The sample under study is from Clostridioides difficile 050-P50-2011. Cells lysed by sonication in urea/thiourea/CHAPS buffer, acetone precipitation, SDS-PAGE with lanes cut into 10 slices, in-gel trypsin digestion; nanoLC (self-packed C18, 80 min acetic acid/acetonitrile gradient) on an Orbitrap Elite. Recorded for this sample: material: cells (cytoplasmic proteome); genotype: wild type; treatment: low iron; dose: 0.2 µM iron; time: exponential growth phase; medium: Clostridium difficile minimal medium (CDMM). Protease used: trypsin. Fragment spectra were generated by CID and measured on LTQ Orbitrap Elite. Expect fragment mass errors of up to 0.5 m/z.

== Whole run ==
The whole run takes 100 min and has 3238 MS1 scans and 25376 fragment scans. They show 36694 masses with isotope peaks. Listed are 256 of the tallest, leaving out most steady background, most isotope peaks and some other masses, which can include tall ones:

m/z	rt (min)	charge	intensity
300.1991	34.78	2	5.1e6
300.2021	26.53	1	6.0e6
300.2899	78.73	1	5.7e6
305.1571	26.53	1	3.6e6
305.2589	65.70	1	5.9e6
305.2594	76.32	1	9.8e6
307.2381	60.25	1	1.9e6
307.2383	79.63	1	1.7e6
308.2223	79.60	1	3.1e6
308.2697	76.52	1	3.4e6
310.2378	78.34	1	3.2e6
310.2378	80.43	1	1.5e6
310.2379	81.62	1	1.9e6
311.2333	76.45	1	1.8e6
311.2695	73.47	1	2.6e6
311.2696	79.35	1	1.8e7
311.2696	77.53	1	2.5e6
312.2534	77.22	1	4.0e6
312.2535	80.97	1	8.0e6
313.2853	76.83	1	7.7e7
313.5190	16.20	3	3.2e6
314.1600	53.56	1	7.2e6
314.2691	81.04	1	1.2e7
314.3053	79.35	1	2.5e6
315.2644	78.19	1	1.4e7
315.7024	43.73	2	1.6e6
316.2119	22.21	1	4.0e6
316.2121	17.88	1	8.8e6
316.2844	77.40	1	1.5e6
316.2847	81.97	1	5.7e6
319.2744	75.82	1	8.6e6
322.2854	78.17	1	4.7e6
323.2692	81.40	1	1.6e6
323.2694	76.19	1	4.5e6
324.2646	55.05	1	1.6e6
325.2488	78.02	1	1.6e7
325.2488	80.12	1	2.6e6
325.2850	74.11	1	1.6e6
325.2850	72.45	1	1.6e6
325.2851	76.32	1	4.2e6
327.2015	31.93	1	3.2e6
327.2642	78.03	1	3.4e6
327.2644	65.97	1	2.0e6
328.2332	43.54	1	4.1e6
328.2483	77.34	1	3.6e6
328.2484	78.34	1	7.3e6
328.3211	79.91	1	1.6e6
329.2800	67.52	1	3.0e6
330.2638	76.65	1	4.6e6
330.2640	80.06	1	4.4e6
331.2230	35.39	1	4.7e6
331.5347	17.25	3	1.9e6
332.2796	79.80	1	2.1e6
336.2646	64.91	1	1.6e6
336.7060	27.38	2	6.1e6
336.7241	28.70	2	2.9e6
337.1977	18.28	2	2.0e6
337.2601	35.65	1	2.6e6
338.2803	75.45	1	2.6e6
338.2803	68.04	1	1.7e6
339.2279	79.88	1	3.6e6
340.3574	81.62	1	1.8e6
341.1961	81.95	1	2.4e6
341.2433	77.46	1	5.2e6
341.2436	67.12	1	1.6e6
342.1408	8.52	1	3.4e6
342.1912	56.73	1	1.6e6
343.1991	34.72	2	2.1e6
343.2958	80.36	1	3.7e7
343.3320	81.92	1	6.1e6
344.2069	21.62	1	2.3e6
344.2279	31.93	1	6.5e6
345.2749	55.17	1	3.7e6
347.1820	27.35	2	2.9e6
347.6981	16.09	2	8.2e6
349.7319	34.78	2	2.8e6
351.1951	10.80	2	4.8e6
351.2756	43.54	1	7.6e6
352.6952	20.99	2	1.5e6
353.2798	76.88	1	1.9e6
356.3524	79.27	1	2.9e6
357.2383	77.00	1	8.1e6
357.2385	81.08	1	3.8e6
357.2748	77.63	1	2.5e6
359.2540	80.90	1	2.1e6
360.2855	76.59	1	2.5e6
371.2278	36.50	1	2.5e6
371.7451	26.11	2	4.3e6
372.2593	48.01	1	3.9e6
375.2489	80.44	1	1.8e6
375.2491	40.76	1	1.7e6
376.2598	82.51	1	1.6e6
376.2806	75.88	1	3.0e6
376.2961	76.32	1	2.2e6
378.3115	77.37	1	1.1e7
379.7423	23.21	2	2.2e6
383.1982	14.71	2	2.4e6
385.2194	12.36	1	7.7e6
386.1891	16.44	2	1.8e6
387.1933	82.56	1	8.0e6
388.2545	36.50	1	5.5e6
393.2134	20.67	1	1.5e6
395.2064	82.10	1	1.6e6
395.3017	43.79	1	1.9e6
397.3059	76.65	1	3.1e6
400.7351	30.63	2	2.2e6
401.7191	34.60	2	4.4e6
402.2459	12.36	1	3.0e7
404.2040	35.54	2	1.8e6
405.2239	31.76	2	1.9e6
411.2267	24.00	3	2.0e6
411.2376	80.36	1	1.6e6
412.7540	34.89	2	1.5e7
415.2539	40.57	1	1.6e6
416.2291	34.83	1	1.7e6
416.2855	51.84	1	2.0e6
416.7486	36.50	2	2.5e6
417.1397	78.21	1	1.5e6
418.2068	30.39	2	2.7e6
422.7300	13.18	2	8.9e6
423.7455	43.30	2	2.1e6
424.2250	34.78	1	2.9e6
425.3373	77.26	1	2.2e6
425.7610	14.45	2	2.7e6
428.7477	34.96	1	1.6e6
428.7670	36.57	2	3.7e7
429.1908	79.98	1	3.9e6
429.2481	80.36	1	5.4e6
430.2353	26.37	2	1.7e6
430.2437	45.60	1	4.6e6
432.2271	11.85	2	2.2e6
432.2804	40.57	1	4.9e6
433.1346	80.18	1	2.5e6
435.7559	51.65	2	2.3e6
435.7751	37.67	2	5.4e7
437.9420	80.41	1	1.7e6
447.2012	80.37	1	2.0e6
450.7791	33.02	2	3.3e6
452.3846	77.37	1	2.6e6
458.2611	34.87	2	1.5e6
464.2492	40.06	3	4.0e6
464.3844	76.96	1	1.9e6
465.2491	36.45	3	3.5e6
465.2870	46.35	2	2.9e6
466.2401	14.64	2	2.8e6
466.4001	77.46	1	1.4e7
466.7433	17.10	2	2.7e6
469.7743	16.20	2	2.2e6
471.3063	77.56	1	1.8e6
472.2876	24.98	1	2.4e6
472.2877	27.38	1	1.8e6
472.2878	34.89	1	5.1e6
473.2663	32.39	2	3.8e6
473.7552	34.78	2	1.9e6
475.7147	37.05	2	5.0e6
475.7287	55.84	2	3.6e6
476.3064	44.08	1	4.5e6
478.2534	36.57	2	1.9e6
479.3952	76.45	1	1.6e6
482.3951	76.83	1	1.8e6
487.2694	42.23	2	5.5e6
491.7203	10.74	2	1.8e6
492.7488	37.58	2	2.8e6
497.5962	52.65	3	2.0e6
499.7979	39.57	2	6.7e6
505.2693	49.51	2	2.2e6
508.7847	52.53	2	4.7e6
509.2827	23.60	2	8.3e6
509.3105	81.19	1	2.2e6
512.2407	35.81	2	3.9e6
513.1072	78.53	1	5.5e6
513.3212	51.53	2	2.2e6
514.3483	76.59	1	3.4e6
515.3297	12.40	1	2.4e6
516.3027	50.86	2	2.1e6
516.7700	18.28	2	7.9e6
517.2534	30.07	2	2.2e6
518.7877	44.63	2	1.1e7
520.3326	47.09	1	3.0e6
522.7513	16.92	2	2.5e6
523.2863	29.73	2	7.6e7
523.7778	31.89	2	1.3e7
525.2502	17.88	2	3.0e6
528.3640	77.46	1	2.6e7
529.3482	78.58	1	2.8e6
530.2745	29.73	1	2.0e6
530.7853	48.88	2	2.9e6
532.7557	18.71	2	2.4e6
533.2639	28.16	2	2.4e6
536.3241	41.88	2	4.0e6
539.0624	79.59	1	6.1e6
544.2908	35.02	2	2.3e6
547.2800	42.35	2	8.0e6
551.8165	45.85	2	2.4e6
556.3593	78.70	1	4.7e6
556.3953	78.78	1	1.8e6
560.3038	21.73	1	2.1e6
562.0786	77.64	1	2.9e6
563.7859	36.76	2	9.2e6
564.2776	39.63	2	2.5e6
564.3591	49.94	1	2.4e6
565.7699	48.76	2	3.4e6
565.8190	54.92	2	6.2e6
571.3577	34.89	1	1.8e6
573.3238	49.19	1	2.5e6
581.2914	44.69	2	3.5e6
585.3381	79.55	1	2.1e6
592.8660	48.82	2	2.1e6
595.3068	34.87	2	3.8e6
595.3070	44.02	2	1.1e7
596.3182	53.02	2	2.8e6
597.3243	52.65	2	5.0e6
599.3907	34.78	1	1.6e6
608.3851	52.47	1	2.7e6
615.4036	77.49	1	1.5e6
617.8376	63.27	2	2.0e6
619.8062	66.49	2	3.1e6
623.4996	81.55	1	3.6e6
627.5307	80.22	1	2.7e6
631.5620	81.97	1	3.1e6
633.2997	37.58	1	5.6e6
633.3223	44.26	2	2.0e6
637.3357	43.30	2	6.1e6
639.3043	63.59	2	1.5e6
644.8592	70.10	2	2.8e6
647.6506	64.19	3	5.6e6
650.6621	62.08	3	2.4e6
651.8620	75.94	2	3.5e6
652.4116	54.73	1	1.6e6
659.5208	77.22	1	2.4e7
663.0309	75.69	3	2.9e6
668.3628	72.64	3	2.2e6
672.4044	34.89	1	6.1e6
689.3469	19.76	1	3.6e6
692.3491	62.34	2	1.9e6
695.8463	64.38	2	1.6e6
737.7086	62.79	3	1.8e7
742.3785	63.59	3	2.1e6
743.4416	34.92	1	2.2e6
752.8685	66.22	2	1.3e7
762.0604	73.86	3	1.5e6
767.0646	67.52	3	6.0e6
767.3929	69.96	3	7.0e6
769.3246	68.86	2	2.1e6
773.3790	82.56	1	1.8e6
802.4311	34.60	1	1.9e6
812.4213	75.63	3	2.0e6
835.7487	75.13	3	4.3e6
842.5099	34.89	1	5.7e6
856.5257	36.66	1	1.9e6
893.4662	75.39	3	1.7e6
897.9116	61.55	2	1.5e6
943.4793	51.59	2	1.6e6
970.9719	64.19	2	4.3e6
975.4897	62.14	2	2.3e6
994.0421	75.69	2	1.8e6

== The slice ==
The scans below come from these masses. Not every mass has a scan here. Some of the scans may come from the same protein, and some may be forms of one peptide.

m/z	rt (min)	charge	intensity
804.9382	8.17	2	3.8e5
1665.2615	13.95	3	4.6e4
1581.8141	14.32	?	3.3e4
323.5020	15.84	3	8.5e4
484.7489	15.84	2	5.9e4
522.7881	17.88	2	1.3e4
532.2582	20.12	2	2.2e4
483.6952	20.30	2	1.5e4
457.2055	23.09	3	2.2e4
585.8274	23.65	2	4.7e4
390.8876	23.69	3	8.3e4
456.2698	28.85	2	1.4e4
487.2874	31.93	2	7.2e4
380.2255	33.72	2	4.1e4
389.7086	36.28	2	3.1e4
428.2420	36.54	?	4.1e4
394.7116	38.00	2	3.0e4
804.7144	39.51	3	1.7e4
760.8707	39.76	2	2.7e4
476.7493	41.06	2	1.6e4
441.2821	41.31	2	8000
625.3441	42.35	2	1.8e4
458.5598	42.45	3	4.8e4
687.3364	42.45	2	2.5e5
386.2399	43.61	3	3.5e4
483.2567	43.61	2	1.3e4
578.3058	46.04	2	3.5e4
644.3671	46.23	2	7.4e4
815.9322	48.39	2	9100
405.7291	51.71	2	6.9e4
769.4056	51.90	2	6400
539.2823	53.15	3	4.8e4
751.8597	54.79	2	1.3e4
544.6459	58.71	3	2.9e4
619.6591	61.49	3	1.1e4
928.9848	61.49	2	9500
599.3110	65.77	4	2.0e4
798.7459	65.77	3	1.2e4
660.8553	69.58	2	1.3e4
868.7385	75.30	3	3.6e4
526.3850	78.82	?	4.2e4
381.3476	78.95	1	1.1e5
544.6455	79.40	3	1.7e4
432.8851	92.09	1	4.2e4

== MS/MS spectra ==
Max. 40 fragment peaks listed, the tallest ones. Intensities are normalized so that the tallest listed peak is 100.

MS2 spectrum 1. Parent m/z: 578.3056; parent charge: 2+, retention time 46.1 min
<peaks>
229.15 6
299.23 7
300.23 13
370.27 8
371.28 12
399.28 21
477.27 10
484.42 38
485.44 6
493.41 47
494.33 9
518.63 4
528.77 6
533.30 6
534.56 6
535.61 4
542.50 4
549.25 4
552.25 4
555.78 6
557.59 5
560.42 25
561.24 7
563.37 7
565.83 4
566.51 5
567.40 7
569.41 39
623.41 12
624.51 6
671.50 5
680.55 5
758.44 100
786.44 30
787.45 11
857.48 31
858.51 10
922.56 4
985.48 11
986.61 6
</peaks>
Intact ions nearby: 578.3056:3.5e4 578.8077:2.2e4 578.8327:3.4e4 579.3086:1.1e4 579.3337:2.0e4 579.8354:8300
Interpreted peaks: 494.33 y4 | 623.41 y5 | 786.44 y6 | 857.48 y7 | 985.48 y8 | 493.41 y8(2+) | 528.77 y9(2+) | 299.23 b3 | 370.27 b4 | 533.30 b5 | 922.56 b8 | 477.27 y4-NH3 | 484.42 y8-H2O(2+) | 569.41 parent-H2O(2+) | 624.51 y5 13C | 787.45 y6 13C | 858.51 y7 13C | 986.61 y8 13C
Leading candidate: VAQAYEFISK
ID confidence: confident, 99%
Protein: ABC transporter ATP-binding protein (KRQ00_002438, A0A9Q9QQ79)

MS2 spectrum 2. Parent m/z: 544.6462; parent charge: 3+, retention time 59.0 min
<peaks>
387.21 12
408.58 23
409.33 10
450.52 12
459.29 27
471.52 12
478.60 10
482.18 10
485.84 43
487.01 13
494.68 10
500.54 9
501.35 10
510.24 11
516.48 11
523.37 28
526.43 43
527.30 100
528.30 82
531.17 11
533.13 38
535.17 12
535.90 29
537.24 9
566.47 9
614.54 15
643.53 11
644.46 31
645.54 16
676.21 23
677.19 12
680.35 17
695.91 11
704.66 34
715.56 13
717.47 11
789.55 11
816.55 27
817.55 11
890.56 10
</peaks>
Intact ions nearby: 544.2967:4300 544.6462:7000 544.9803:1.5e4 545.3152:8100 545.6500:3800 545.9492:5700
Interpreted peaks: 387.21 y3 | 500.54 y4 | 644.46 y6 | 715.56 y7 | 717.47 b6 | 523.37 b10(2+) | 485.84 b9-H2O(2+) | 614.54 b12-H2O(2+) | 459.29 b8(2+) or b4-NH3 | 816.55 y8 or b7 | 645.54 y6 13C
Leading candidate: RFDGQLVTAGSIIVR
ID confidence: confident, 99%
Protein: Large ribosomal subunit protein bL27 (rpmA, Q18B22)

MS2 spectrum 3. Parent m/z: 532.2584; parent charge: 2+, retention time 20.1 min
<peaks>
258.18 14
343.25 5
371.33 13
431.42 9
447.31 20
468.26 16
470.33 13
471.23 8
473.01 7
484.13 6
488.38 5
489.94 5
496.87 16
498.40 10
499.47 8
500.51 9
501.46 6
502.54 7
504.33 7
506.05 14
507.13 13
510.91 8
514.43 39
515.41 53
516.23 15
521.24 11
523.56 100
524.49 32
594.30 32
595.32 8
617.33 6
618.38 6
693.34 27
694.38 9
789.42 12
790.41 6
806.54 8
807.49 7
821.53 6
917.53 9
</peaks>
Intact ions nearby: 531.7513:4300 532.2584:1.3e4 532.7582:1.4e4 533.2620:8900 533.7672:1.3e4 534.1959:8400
Interpreted peaks: 447.31 y4 | 594.30 y5 | 693.34 y6 | 806.54 y7 | 468.26 y8(2+) | 496.87 y9(2+) | 258.18 b3 | 371.33 b4 | 470.33 b5 | 617.33 b6 | 789.42 b8 | 343.25 a4 | 917.53 b9 or y8-H2O | 523.56 parent-H2O(2+) | 595.32 y5 13C | 694.38 y6 13C | 790.41 b8 13C
Leading candidate: AGELVM(ox)GDQK
ID confidence: confident, 99%
Protein: PTS system glucose-specific transporter subunit IIBC (ptsG_2, A0AAX3GYH9)

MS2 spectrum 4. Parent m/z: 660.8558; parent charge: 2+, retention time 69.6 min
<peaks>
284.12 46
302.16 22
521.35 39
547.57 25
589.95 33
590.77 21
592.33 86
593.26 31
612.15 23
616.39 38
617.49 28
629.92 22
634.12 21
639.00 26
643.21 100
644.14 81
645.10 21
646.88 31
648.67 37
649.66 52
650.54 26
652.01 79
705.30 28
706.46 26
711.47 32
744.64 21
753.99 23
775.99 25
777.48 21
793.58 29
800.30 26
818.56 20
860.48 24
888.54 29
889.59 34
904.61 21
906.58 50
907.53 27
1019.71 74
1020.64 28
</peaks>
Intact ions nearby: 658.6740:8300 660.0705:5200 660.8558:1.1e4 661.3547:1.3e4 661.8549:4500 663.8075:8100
Interpreted peaks: 521.35 y5 | 592.33 y6 | 906.58 y9 | 1019.71 y10 | 302.16 b3 | 616.39 b6 | 888.54 y9-H2O | 284.12 b3-H2O | 711.47 b7-H2O | 652.01 parent-H2O(2+) | 593.26 y6 13C | 907.53 y9 13C | 1020.64 y10 13C
Leading candidate: DSVINSIASSLSK
ID confidence: probable, 90%
Protein: N-acetylmuramoyl-L-alanine amidase,autolysin (lytC_6, A0A069AIN2)

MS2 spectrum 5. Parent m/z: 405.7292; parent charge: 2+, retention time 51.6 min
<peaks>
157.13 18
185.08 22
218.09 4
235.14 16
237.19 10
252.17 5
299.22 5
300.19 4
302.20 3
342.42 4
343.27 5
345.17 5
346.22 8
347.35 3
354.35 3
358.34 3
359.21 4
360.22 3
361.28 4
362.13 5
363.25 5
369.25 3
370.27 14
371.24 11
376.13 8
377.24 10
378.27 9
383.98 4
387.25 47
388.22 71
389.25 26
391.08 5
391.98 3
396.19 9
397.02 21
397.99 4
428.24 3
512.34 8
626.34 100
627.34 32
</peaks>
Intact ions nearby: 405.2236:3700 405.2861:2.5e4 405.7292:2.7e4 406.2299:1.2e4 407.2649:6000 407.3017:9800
Interpreted peaks: 218.09 y2 | 512.34 y4 | 626.34 y5 | 370.27 y6(2+) | 185.08 b2 | 299.22 b3 | 428.24 b4-H2O | 157.13 a2 | 397.02 parent-H2O(2+) | 627.34 y5 13C
Leading candidate: AINFFAK
ID confidence: probable, 90%
Protein: Phosphatidylglycerol lysyltransferase (mprF, A0AAX3GZP9)

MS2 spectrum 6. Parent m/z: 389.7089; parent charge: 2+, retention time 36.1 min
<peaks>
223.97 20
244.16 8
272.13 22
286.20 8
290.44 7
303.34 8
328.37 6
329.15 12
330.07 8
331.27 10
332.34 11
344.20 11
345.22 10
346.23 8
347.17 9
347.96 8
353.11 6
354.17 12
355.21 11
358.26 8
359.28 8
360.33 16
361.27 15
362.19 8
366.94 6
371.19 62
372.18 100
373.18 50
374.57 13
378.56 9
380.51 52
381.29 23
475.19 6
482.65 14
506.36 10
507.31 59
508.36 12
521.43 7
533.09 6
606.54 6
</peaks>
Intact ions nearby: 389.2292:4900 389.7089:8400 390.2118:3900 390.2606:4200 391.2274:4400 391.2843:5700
Interpreted peaks: 507.31 y4 | 606.54 y5 | 332.34 y6(2+) | 272.13 b3 | 371.19 b4 | 353.11 b4-H2O | 244.16 a3 | 380.51 parent-H2O(2+) | 508.36 y4 13C
Leading candidate: DGVVNFK
ID confidence: probable, 90%
Protein: Lysophospholipase (SAMEA1710456_02649, A0AAX3H6U2)

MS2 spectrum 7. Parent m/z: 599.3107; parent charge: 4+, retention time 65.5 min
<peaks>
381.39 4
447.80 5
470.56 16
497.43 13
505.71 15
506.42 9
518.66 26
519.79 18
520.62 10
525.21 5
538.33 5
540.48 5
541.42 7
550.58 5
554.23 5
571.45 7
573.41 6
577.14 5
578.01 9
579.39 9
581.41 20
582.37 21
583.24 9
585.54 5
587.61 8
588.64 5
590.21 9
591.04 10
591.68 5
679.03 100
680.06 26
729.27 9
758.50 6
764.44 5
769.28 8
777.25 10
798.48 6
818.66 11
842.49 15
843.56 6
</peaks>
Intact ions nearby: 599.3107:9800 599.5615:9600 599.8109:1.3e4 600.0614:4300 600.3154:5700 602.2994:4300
Interpreted peaks: 497.43 y9(2+) | 679.03 y12(2+) | 777.25 y14(2+) | 842.49 b7 | 470.56 b8(2+) | 581.41 b5-H2O | 582.37 b5-NH3 | 583.24 b5-NH3 13C
Leading candidate: KPM(ox)IIENPVYISHM(ox)SFGALSK
ID confidence: probable, 90%
Protein: Oxidative stress glutamate synthase (gltB, A0AB74QB90)

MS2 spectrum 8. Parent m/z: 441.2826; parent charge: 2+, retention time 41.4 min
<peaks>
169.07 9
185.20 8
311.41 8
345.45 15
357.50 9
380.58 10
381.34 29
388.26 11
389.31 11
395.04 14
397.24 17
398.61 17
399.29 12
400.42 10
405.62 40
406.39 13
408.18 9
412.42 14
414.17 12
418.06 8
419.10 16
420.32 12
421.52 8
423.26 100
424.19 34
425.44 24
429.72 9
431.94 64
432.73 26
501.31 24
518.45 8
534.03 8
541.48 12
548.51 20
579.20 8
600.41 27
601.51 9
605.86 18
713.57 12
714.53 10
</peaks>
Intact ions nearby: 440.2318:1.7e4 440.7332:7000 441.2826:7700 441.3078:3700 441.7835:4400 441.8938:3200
Interpreted peaks: 388.26 y3 | 501.31 y4 | 600.41 y5 | 713.57 y6 | 357.50 y6(2+) | 405.62 y7(2+) | 169.07 b2 | 381.34 b4 | 431.94 parent-H2O(2+) | 601.51 y5 13C
Leading candidate: APIVINVR
ID confidence: confident, 99%
Protein: Flagellar assembly factor FliW (fliW, Q18CX4)

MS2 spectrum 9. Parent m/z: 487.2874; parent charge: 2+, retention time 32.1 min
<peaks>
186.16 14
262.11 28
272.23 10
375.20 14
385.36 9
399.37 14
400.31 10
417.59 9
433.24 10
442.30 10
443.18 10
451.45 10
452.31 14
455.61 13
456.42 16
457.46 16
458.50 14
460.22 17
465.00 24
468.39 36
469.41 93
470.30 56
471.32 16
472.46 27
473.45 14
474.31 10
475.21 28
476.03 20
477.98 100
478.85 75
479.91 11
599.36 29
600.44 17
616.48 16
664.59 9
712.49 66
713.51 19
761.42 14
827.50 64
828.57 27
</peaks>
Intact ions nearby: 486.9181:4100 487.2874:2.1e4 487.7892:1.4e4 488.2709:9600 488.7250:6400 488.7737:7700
Interpreted peaks: 262.11 y2 | 375.20 y3 | 474.31 y4 | 399.37 b3 | 599.36 b5 | 712.49 b6 | 827.50 b7 | 477.98 parent-H2O(2+) | 713.51 b6 13C | 828.57 b7 13C
Leading candidate: RIETVLDK
ID confidence: likely, 80%
Protein: CPBP family intramembrane metalloprotease (KRQ00_003295, A0A9P3WWK0), if the peptide is right

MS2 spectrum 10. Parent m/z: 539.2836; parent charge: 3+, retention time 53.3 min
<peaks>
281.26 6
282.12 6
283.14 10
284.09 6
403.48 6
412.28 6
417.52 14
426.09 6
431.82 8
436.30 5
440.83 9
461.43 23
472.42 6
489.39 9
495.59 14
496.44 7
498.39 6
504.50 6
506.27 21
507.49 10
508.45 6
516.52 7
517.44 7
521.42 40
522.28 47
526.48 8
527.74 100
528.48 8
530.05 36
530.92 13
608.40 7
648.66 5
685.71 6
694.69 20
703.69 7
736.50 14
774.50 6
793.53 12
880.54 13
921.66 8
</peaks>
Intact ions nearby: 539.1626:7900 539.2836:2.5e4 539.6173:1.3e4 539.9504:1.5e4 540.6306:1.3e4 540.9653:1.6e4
Interpreted peaks: 522.28 y4 | 793.53 y7 | 703.69 y13(2+) | 436.30 b4 | 608.40 b6 | 412.28 b8(2+) | 498.39 b10(2+) | 403.48 b8-H2O(2+) | 431.82 b9-H2O(2+) or y8-H2O(2+) | 440.83 y8(2+) or b9(2+) | 489.39 b5-H2O or b10-H2O(2+) | 736.50 y6 or b7 | 880.54 y8 or b9
Leading candidate: LPPQATQSGDVDIFK
ID confidence: confident, 99%
Protein: ABC transporter ATP-binding protein (BN1095_330176, A0A069AME6)

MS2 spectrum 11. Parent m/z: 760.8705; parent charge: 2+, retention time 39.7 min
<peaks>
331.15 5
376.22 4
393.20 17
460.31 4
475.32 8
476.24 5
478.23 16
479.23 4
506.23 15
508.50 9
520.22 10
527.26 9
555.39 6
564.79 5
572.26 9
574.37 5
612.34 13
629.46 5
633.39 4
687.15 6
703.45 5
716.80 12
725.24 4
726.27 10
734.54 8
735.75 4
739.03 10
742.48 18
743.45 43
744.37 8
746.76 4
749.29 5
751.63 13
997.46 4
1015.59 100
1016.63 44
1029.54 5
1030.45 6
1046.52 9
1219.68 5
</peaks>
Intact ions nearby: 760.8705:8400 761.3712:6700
Interpreted peaks: 475.32 y4 | 574.37 y5 | 703.45 y6 | 1015.59 y9 | 508.50 y9(2+) | 564.79 y10(2+) | 393.20 b3 | 506.23 b4 | 1046.52 b9 | 997.46 y9-H2O | 376.22 b3-NH3 | 1029.54 b9-NH3 | 478.23 a4 | 1016.63 y9 13C
Leading candidate: YDNLPTNEVAQTR
ID confidence: probable, 90%
Protein: CDP-glycerol:poly(Glycerophosphate) glycerophosphotransferase (BN1096_690058, A0A069AJM8)

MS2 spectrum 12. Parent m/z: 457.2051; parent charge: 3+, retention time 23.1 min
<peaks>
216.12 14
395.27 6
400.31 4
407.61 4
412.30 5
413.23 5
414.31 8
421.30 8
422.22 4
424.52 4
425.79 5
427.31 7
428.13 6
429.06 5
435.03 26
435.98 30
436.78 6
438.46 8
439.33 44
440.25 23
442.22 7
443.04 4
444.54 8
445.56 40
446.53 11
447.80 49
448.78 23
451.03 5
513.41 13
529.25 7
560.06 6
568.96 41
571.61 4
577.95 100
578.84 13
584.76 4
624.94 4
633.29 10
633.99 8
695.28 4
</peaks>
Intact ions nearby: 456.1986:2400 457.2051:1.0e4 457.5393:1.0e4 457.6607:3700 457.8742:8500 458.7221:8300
Interpreted peaks: 513.41 y8(2+) | 577.95 y9(2+) | 216.12 b2
Leading candidate: SQEFSHTEYNK
ID confidence: probable, 90%
Protein: ABC transporter ATP-binding protein (KRQ00_002438, A0A9Q9QQ79)

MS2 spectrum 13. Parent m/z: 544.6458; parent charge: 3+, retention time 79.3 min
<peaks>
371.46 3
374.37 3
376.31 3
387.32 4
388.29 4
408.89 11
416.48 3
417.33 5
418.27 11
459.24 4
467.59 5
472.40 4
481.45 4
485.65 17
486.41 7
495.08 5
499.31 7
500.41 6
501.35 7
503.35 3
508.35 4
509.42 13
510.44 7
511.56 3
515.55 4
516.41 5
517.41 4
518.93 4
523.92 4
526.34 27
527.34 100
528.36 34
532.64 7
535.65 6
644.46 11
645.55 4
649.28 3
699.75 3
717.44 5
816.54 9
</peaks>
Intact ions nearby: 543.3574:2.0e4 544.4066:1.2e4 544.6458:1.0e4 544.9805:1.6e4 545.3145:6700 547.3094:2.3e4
The same precursor as scan 2, but 20 min later. Recurring here: that scan's b6, y3 and y6.
Interpreted peaks: 387.32 y3 | 644.46 y6 | 717.44 b6 | 408.89 b7(2+) or y8(2+) | 816.54 y8 or b7 | 645.55 y6 13C
Leading candidate: RFDGQLVTAGSIIVR
ID confidence: probable, 90%
Protein: Large ribosomal subunit protein bL27 (rpmA, Q18B22)

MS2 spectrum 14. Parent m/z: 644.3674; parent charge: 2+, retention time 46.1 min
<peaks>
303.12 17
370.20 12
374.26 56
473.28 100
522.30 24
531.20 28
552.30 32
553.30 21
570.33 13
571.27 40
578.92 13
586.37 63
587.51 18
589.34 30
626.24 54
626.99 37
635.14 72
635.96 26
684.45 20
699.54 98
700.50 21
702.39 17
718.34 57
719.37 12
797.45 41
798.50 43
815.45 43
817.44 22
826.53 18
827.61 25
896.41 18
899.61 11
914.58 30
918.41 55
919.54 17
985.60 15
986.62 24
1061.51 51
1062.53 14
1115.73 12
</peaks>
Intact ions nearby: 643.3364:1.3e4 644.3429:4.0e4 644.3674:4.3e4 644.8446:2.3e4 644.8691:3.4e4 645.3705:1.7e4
Interpreted peaks: 303.12 y2 | 374.26 y3 | 473.28 y4 | 586.37 y5 | 699.54 y6 | 798.50 y7 | 899.61 y8 | 986.62 y9 | 1115.73 y10 | 589.34 b6 | 702.39 b7 | 815.45 b8 | 914.58 b9 | 985.60 b10 | 571.27 b6-H2O | 684.45 b7-H2O | 797.45 b8-H2O | 635.14 parent-H2O(2+) | 587.51 y5 13C | 700.50 y6 13C
Leading candidate: TAESTVLIVAQR
ID confidence: confident, 99%
Protein: ABC transporter ATP-binding protein (BN1095_330176, A0A069AME6)

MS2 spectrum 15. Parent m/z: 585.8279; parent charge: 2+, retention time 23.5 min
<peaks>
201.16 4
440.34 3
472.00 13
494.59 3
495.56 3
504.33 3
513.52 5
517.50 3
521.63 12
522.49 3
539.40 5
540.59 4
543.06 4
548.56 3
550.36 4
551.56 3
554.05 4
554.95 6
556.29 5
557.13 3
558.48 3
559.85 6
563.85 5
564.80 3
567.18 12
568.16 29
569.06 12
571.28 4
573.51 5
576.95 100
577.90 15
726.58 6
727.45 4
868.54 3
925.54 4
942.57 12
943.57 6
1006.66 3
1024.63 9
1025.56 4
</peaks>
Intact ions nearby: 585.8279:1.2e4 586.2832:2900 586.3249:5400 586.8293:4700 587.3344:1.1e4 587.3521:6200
Interpreted peaks: 513.52 y5 | 726.58 y7 | 942.57 y9 | 472.00 y9(2+) | 521.63 y10(2+) | 868.54 b8 | 1024.63 b10 | 1006.66 b10-H2O | 201.16 a2 | 576.95 parent-H2O(2+) | 943.57 y9 13C | 1025.56 b10 13C
Leading candidate: EVSEGRPIGVK
ID confidence: confident, 99%
Protein: Oxidative stress glutamate synthase (gltB, A0AB74QB90)

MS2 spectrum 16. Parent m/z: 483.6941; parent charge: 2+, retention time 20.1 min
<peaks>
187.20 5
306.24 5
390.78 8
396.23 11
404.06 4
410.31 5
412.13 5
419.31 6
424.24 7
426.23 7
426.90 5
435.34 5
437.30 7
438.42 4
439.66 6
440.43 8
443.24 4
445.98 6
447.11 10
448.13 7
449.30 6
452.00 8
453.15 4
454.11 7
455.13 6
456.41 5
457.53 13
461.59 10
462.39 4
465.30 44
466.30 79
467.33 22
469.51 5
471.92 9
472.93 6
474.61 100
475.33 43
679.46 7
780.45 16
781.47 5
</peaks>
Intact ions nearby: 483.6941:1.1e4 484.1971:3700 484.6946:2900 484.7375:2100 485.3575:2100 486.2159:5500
Interpreted peaks: 306.24 y2 | 435.34 y3 | 780.45 y6 | 390.78 y6(2+) | 426.23 y7(2+) | 187.20 b2 | 474.61 parent-H2O(2+) | 781.47 y6 13C
Leading candidate: DATDEEMR
ID confidence: probable, 95%
Protein: ABC transporter ATP-binding protein (BN1095_330176, A0A069AME6)

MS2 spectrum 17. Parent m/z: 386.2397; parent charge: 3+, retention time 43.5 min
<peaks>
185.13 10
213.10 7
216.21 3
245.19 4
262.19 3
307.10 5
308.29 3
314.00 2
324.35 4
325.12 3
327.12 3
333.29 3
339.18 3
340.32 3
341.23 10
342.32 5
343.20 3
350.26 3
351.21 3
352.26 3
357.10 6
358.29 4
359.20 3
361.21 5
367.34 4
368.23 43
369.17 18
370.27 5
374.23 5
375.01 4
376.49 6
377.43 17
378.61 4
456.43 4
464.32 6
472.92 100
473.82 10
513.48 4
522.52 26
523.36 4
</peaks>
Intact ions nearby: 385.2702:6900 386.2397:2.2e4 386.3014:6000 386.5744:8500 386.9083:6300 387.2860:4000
Interpreted peaks: 262.19 y2 | 361.21 y3 | 472.92 y8(2+) | 522.52 y9(2+) | 213.10 b2 | 185.13 a2
Leading candidate: LVDKLNLVSR
ID confidence: confident, 99%
Protein: ABC transporter ATP-binding protein (BN1095_330176, A0A069AME6)

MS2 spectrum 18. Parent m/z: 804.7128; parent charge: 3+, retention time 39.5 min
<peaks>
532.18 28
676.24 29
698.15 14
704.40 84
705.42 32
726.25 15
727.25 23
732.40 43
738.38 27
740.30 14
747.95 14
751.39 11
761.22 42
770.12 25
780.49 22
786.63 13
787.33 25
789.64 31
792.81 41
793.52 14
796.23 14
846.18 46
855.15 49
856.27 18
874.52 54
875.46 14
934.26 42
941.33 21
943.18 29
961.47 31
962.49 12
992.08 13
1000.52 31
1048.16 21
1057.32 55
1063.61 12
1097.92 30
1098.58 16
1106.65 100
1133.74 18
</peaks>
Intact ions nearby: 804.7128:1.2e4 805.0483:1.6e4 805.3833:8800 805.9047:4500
Interpreted peaks: 532.18 y5 | 704.40 y7 | 874.52 y9 | 961.47 y10 | 740.30 y16(2+) | 943.18 y21(2+) | 1000.52 y22(2+) | 1057.32 y23(2+) | 1106.65 y24(2+) | 738.38 y24(3+) | 676.24 b15(2+) | 726.25 b16(2+) | 770.12 b17(2+) | 855.15 b19(2+) | 941.33 b21(2+) | 1048.16 y23-H2O(2+) | 789.64 b18-H2O(2+) | 846.18 b19-H2O(2+) | 1133.74 b25(2+) or y12 | 705.42 y7 13C | 875.46 y9 13C | 962.49 y10 13C
Leading candidate: TVVIDPGHGGSDSGATSGLN(deam)GGAQEK
ID confidence: probable, 85%
Protein: N-acetylmuramoyl-L-alanine amidase,autolysin (lytC_6, A0A069AIN2)

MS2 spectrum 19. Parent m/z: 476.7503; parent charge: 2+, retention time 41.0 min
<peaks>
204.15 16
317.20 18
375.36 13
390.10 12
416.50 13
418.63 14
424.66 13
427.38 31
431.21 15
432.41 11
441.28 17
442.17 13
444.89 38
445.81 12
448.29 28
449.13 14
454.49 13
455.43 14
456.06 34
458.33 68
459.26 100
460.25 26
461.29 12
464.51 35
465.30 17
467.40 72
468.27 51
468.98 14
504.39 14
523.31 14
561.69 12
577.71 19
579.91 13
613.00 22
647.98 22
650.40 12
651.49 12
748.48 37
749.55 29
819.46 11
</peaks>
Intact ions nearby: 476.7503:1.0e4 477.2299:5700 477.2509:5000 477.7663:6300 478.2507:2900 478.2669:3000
Interpreted peaks: 204.15 y2 | 317.20 y3 | 464.51 y4 | 577.71 y5 | 748.48 y7 | 448.29 y8(2+) | 467.40 parent-H2O(2+)
Leading candidate: GM(ox)GNLFIGK
ID confidence: confident, 99%
Protein: Adenosylcobinamide-GDP ribazoletransferase (cobS, Q180T5)

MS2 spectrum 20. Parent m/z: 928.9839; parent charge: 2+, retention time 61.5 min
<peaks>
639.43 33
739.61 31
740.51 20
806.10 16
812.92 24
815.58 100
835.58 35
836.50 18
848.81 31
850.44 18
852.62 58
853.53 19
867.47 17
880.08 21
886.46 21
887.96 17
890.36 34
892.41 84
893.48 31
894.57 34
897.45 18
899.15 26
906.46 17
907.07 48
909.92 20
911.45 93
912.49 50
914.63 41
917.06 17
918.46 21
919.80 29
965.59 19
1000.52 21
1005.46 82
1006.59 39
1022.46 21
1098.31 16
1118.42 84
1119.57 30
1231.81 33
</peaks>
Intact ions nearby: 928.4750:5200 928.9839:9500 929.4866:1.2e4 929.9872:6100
Interpreted peaks: 835.58 y8 | 892.41 y9 | 1005.46 y10 | 1118.42 y11 | 1231.81 y12 | 815.58 y16(2+) | 739.61 b7 | 852.62 b8 | 965.59 b9 | 1022.46 b10 | 836.50 y8 13C | 853.53 b8 13C | 893.48 y9 13C | 1006.59 y10 13C | 1119.57 y11 13C
Leading candidate: LNPSDVIIIGDDGSVSQK
ID confidence: probable, 90%
Protein: N-acetylmuramoyl-L-alanine amidase,autolysin (lytC_6, A0A069AIN2)

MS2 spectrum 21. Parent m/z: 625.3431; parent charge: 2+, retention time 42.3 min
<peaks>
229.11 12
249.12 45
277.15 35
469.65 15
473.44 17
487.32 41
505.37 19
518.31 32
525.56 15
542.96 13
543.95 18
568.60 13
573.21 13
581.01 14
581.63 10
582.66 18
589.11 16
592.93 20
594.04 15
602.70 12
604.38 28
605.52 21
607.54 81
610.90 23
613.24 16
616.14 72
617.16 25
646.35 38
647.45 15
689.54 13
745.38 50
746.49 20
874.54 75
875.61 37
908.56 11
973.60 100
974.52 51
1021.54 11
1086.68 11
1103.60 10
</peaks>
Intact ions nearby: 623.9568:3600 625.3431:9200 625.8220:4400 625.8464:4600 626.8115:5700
Interpreted peaks: 518.31 y5 | 646.35 y6 | 745.38 y7 | 874.54 y8 | 973.60 y9 | 1086.68 y10 | 543.95 y10(2+) | 277.15 b2 | 505.37 b4 | 604.38 b5 | 1103.60 b10 | 229.11 y2-NH3 | 249.12 a2 | 487.32 b4-H2O or y9(2+) | 616.14 parent-H2O(2+) | 647.45 y6 13C | 746.49 y7 13C | 875.61 y8 13C | 974.52 y9 13C
Leading candidate: YLVEVQNTGVK
ID confidence: confident, 99%
Protein: Protein of uncharacterized function (DUF3186) (SAMEA1402366_00493, A0AB74QZC5)

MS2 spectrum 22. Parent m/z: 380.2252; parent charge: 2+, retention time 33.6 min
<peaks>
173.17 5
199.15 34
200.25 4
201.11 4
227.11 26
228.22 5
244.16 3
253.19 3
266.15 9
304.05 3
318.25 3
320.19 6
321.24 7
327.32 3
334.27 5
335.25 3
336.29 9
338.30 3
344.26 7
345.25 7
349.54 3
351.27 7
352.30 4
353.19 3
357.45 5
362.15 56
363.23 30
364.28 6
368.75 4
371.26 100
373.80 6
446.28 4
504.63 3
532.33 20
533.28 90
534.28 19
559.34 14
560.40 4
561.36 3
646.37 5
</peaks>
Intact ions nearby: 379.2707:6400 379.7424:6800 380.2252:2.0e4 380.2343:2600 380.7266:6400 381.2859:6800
Interpreted peaks: 244.16 y2 | 446.28 y4 | 533.28 y5 | 646.37 y6 | 227.11 b2 | 199.15 a2 | 371.26 parent-H2O(2+) | 534.28 y5 13C
Leading candidate: LLSAMPK
ID confidence: probable, 90%
Protein: ABC transporter ATP-binding protein (BN1095_330176, A0A069AME6)

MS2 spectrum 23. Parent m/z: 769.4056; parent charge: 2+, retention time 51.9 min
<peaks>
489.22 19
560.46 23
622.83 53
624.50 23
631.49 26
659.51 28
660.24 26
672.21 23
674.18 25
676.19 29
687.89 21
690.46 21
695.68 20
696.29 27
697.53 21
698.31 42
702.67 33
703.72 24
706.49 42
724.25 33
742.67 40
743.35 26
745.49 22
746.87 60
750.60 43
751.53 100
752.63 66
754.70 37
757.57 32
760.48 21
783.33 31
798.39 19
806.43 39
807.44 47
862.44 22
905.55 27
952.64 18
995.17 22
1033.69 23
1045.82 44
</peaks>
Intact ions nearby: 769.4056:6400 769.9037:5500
Interpreted peaks: 489.22 y4 | 560.46 y5 | 659.51 y6 | 806.43 y7 | 905.55 y8 | 1033.69 y9 | 631.49 y11(2+) | 862.44 b7-NH3 | 760.48 parent-H2O(2+)
Leading candidate: LYNNQVFVADNIK
ID confidence: confident, 99%
Protein: Heat shock protein 90 (htpG, A0AB74R2J0)

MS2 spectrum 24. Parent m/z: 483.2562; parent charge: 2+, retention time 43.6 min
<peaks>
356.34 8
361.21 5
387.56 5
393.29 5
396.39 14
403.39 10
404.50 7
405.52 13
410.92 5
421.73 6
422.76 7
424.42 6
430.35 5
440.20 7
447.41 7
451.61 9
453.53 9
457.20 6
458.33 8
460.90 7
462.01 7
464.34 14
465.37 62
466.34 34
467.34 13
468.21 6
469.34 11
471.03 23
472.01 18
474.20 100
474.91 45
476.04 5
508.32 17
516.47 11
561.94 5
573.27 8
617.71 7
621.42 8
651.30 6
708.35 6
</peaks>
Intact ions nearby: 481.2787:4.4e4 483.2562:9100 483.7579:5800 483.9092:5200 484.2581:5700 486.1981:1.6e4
Interpreted peaks: 361.21 y3 | 508.32 y4 | 621.42 y5 | 708.35 y6 | 405.52 y7(2+) | 458.33 b5 | 474.20 parent-H2O(2+)
Leading candidate: VGTSIFGER
ID confidence: confident, 99%
Protein: Pyridoxal phosphate homeostasis protein (SAMEA1710456_01378, A0AAX3H296)

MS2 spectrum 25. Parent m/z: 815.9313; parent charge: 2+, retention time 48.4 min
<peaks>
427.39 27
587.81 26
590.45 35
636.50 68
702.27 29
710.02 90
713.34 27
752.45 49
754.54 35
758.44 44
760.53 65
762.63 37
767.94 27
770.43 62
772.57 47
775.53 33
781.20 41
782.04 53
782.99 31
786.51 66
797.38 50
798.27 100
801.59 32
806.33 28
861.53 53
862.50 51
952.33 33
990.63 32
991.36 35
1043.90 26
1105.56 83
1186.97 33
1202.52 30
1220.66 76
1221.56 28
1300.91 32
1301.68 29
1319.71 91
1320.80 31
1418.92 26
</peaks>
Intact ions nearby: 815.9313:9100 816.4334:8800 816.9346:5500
Interpreted peaks: 760.53 y7 | 861.53 y8 | 990.63 y9 | 1105.56 y10 | 1220.66 y11 | 1319.71 y12 | 1418.92 y13 | 710.02 y13(2+) | 770.43 b7 | 1202.52 y11-H2O | 752.45 b7-H2O | 1221.56 y11 13C | 1320.80 y12 13C
Leading candidate: IVVVDDETTNDVIAK
ID confidence: confident, 99%
Protein: PTS sugar transporter subunit IIB (KRQ00_001497, A0A9P3YPN6)

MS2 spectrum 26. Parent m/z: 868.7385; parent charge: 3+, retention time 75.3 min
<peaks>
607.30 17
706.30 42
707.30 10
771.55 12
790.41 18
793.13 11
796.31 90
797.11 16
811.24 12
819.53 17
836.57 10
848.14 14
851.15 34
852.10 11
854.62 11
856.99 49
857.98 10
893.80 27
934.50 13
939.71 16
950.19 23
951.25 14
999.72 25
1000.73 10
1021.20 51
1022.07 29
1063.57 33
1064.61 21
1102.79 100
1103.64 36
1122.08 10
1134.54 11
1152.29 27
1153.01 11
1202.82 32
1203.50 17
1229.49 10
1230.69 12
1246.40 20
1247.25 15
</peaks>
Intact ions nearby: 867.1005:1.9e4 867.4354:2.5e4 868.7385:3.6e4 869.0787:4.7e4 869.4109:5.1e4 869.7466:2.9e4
Interpreted peaks: 607.30 y5 | 706.30 y6 | 819.53 y7 | 934.50 y8 | 1063.57 y9 | 1134.54 y10 | 939.71 y16(2+) | 1021.20 y17(2+) | 1102.79 y18(2+) | 1152.29 y19(2+) | 1202.82 y20(2+) | 1246.40 y21(2+) | 771.55 b13(2+) | 893.80 b15(2+) | 950.19 b16(2+) | 999.72 b17(2+) | 1229.49 b10 or b21(2+) | 707.30 y6 13C | 1064.61 y9 13C
Leading candidate: ISTVYYEEDEKIAEDIVEDESK
ID confidence: confident, 99%
Protein: Oxidative stress glutamate synthase (gltB, A0AB74QB90)

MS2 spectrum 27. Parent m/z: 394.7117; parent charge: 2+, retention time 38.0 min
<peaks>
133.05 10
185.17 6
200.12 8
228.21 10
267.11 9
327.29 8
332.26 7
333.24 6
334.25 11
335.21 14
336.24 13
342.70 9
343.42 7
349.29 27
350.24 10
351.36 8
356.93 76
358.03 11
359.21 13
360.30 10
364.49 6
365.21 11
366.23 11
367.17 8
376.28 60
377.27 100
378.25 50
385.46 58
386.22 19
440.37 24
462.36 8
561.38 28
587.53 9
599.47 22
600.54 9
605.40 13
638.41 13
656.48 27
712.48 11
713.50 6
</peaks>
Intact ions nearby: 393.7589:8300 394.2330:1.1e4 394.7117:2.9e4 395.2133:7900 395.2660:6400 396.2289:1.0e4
Interpreted peaks: 133.05 y1 | 349.29 y3 | 462.36 y4 | 561.38 y5 | 228.21 b2 | 327.29 b3 | 440.37 b4 | 656.48 b6 | 332.26 y3-NH3 | 638.41 b6-H2O | 200.12 a2 | 385.46 parent-H2O(2+)
Leading candidate: NIVLSEN
ID confidence: possible, 50%
Protein: Phosphatidylglycerol lysyltransferase (mprF, A0AAX3GZP9), if the peptide is right

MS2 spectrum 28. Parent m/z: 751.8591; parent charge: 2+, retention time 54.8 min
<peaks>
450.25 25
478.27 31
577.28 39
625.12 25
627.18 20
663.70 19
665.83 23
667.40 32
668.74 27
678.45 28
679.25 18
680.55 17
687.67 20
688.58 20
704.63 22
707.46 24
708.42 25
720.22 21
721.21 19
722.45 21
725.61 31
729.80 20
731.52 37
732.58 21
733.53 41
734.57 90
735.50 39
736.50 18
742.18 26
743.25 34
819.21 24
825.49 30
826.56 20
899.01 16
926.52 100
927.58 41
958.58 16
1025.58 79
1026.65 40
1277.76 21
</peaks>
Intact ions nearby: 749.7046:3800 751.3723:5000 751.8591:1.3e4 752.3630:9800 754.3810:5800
Interpreted peaks: 667.40 y5 | 825.49 y7 | 926.52 y8 | 1025.58 y9 | 627.18 y11(2+) | 708.42 y12(2+) | 478.27 b4 | 577.28 b5 | 678.45 b6 | 731.52 b7-H2O | 450.25 a4 | 743.25 parent-H2O(2+) | 732.58 b7-H2O 13C | 826.56 y7 13C | 927.58 y8 13C | 1026.65 y9 13C
Leading candidate: SYNIVTASSEFER
ID confidence: confident, 99%
Protein: CDP-glycerol:poly(Glycerophosphate) glycerophosphotransferase (BN1096_690058, A0A069AJM8)

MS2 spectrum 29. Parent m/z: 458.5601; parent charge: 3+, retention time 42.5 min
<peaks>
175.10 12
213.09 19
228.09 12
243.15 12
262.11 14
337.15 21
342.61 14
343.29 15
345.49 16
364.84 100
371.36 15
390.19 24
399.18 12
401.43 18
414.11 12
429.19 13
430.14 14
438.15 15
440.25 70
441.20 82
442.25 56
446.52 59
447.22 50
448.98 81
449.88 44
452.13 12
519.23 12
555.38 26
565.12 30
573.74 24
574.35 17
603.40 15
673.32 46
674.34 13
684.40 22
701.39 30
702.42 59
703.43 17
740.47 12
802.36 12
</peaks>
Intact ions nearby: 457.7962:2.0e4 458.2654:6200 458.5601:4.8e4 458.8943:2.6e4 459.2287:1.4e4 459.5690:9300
Interpreted peaks: 519.23 y5 | 673.32 y7 | 337.15 y7(2+) | 343.29 b3 | 440.25 b4 | 701.39 b6 | 565.12 b11(2+) | 674.34 y7 13C
Leading candidate: NEVPNFGPGDTVK
ID confidence: probable, 90%
Protein: Large ribosomal subunit protein bL19 (rplS, Q18BC1)

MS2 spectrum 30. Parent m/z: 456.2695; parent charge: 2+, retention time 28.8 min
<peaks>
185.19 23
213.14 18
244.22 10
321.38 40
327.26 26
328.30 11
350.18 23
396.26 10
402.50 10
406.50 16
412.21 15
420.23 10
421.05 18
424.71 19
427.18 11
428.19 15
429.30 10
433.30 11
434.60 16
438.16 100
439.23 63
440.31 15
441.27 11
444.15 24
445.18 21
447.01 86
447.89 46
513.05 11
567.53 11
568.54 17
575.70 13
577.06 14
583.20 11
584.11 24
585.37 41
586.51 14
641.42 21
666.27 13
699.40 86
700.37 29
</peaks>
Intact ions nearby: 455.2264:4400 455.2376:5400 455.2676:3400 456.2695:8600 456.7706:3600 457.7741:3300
Interpreted peaks: 585.37 y5 | 699.40 y6 | 350.18 y6(2+) | 213.14 b2 | 327.26 b3 | 185.19 a2 | 447.01 parent-H2O(2+) | 586.51 y5 13C | 700.37 y6 13C
Leading candidate: VINPNNLK
ID confidence: probable, 95%
Protein: Indolepyruvate oxidoreductase subunit IorA (iorA, A0AAX3GY19)

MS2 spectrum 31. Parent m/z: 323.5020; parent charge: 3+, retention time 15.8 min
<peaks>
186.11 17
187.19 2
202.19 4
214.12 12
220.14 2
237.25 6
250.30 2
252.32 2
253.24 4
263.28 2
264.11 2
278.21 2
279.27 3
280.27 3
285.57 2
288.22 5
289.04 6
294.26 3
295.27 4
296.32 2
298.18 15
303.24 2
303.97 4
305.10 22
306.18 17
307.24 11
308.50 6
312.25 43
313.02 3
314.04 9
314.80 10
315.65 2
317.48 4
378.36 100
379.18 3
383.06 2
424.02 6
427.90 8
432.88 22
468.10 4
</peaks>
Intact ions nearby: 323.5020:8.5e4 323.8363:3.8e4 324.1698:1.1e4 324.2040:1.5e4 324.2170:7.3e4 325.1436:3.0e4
Interpreted peaks: 288.22 y2 | 378.36 y6(2+) | 427.90 y7(2+) | 214.12 b2 | 186.11 a2
Leading candidate: NVSQHDLR
ID confidence: probable, 85%
Protein: ABC transporter ATP-binding protein (BN1095_330176, A0A069AME6)

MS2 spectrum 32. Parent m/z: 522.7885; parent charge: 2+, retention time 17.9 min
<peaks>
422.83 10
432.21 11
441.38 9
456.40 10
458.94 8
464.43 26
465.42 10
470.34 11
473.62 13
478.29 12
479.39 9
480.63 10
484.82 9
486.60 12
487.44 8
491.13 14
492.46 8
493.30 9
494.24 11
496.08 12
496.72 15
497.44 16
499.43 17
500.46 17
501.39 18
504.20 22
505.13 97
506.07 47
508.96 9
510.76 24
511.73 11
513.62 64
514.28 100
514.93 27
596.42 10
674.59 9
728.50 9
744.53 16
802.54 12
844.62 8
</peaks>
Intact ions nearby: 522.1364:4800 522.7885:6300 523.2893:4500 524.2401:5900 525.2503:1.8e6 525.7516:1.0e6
Interpreted peaks: 432.21 y4 | 674.59 y6 | 802.54 y7 | 500.46 b4 | 728.50 b6 | 596.42 b5-NH3 | 514.28 parent-H2O(2+)
Leading candidate: NKQEIDKAV
ID confidence: confident, 99%
Protein: Permease (codB_1, A0A031WHY1)

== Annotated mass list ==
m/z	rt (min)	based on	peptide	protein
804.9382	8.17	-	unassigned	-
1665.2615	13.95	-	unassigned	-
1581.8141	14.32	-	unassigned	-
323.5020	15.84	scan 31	NVSQHDLR	ABC transporter ATP-binding protein (A0A069AME6)
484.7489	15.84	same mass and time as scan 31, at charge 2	NVSQHDLR	ABC transporter ATP-binding protein (A0A069AME6)
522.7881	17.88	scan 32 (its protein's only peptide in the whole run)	NKQEIDKAV	Permease (A0A031WHY1) (rests on one peptide)
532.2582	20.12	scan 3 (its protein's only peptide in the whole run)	AGELVM(ox)GDQK	PTS system glucose-specific transporter subunit IIBC (A0AAX3GYH9) (rests on one peptide)
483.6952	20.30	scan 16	DATDEEMR	ABC transporter ATP-binding protein (A0A069AME6)
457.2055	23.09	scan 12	SQEFSHTEYNK	ABC transporter ATP-binding protein (A0A9Q9QQ79)
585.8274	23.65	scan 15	EVSEGRPIGVK	gltB
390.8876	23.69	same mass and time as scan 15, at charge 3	EVSEGRPIGVK	gltB
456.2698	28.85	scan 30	VINPNNLK	iorA
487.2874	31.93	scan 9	RIETVLDK (uncertain)	CPBP family intramembrane metalloprotease (A0A9P3WWK0), if the peptide is right
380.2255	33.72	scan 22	LLSAMPK	ABC transporter ATP-binding protein (A0A069AME6)
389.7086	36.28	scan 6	DGVVNFK	Lysophospholipase (A0AAX3H6U2)
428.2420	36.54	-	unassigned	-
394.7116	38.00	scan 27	NIVLSEN (uncertain)	mprF, if the peptide is right
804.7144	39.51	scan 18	TVVIDPGHGGSDSGATSGLN(deam)GGAQEK	N-acetylmuramoyl-L-alanine amidase,autolysin (A0A069AIN2)
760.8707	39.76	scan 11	YDNLPTNEVAQTR	CDP-glycerol:poly(Glycerophosphate) glycerophosphotransferase (A0A069AJM8)
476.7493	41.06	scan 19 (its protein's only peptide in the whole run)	GM(ox)GNLFIGK	cobS (rests on one peptide)
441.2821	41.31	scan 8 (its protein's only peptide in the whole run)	APIVINVR	fliW (rests on one peptide)
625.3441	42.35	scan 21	YLVEVQNTGVK	Protein of uncharacterized function (DUF3186) (A0AB74QZC5)
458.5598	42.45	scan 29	NEVPNFGPGDTVK	rplS
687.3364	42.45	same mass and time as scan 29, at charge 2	NEVPNFGPGDTVK	rplS
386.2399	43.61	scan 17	LVDKLNLVSR	ABC transporter ATP-binding protein (A0A069AME6)
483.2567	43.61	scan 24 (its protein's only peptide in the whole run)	VGTSIFGER	Pyridoxal phosphate homeostasis protein (A0AAX3H296) (rests on one peptide)
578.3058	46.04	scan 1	VAQAYEFISK	ABC transporter ATP-binding protein (A0A9Q9QQ79)
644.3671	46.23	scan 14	TAESTVLIVAQR	ABC transporter ATP-binding protein (A0A069AME6)
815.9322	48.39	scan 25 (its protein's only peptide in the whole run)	IVVVDDETTNDVIAK	PTS sugar transporter subunit IIB (A0A9P3YPN6) (rests on one peptide)
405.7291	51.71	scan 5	AINFFAK	mprF
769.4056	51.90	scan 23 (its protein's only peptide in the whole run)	LYNNQVFVADNIK	htpG (rests on one peptide)
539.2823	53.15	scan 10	LPPQATQSGDVDIFK	ABC transporter ATP-binding protein (A0A069AME6)
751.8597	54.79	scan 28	SYNIVTASSEFER	CDP-glycerol:poly(Glycerophosphate) glycerophosphotransferase (A0A069AJM8)
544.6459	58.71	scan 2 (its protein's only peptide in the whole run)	RFDGQLVTAGSIIVR	rpmA (rests on one peptide)
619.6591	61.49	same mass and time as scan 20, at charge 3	LNPSDVIIIGDDGSVSQK	N-acetylmuramoyl-L-alanine amidase,autolysin (A0A069AIN2)
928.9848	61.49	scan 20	LNPSDVIIIGDDGSVSQK	N-acetylmuramoyl-L-alanine amidase,autolysin (A0A069AIN2)
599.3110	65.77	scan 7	KPM(ox)IIENPVYISHM(ox)SFGALSK	gltB
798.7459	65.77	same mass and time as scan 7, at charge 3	KPM(ox)IIENPVYISHM(ox)SFGALSK	gltB
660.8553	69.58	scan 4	DSVINSIASSLSK	N-acetylmuramoyl-L-alanine amidase,autolysin (A0A069AIN2)
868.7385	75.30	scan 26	ISTVYYEEDEKIAEDIVEDESK	gltB
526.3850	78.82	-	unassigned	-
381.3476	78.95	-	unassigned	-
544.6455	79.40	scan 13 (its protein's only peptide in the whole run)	RFDGQLVTAGSIIVR	rpmA (rests on one peptide)
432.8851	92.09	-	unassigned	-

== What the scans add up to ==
- Scans 1 and 12: 2 peptides of ABC transporter ATP-binding protein (KRQ00_002438, A0A9Q9QQ79). These scans cover residues 96-106 and 445-454 of its 575 residues.
- Scans 4, 18 and 20: 3 peptides of N-acetylmuramoyl-L-alanine amidase,autolysin (lytC_6, A0A069AIN2). These scans cover residues 239-256, 460-472 and 489-514 of its 674 residues.
- Scans 7, 15 and 26: 3 peptides of Oxidative stress glutamate synthase (gltB, A0AB74QB90). These scans cover residues 44-65, 150-170 and 288-298 of its 480 residues.
- Scans 10, 14, 16, 17, 22 and 31: 6 peptides of ABC transporter ATP-binding protein (BN1095_330176, A0A069AME6). These scans cover residues 150-171, 355-364, 570-577, 604-611 and 687-698 of its 748 residues.
- Scans 11 and 28: 2 peptides of CDP-glycerol:poly(Glycerophosphate) glycerophosphotransferase (BN1096_690058, A0A069AJM8). These scans cover residues 160-172 and 194-206 of its 396 residues.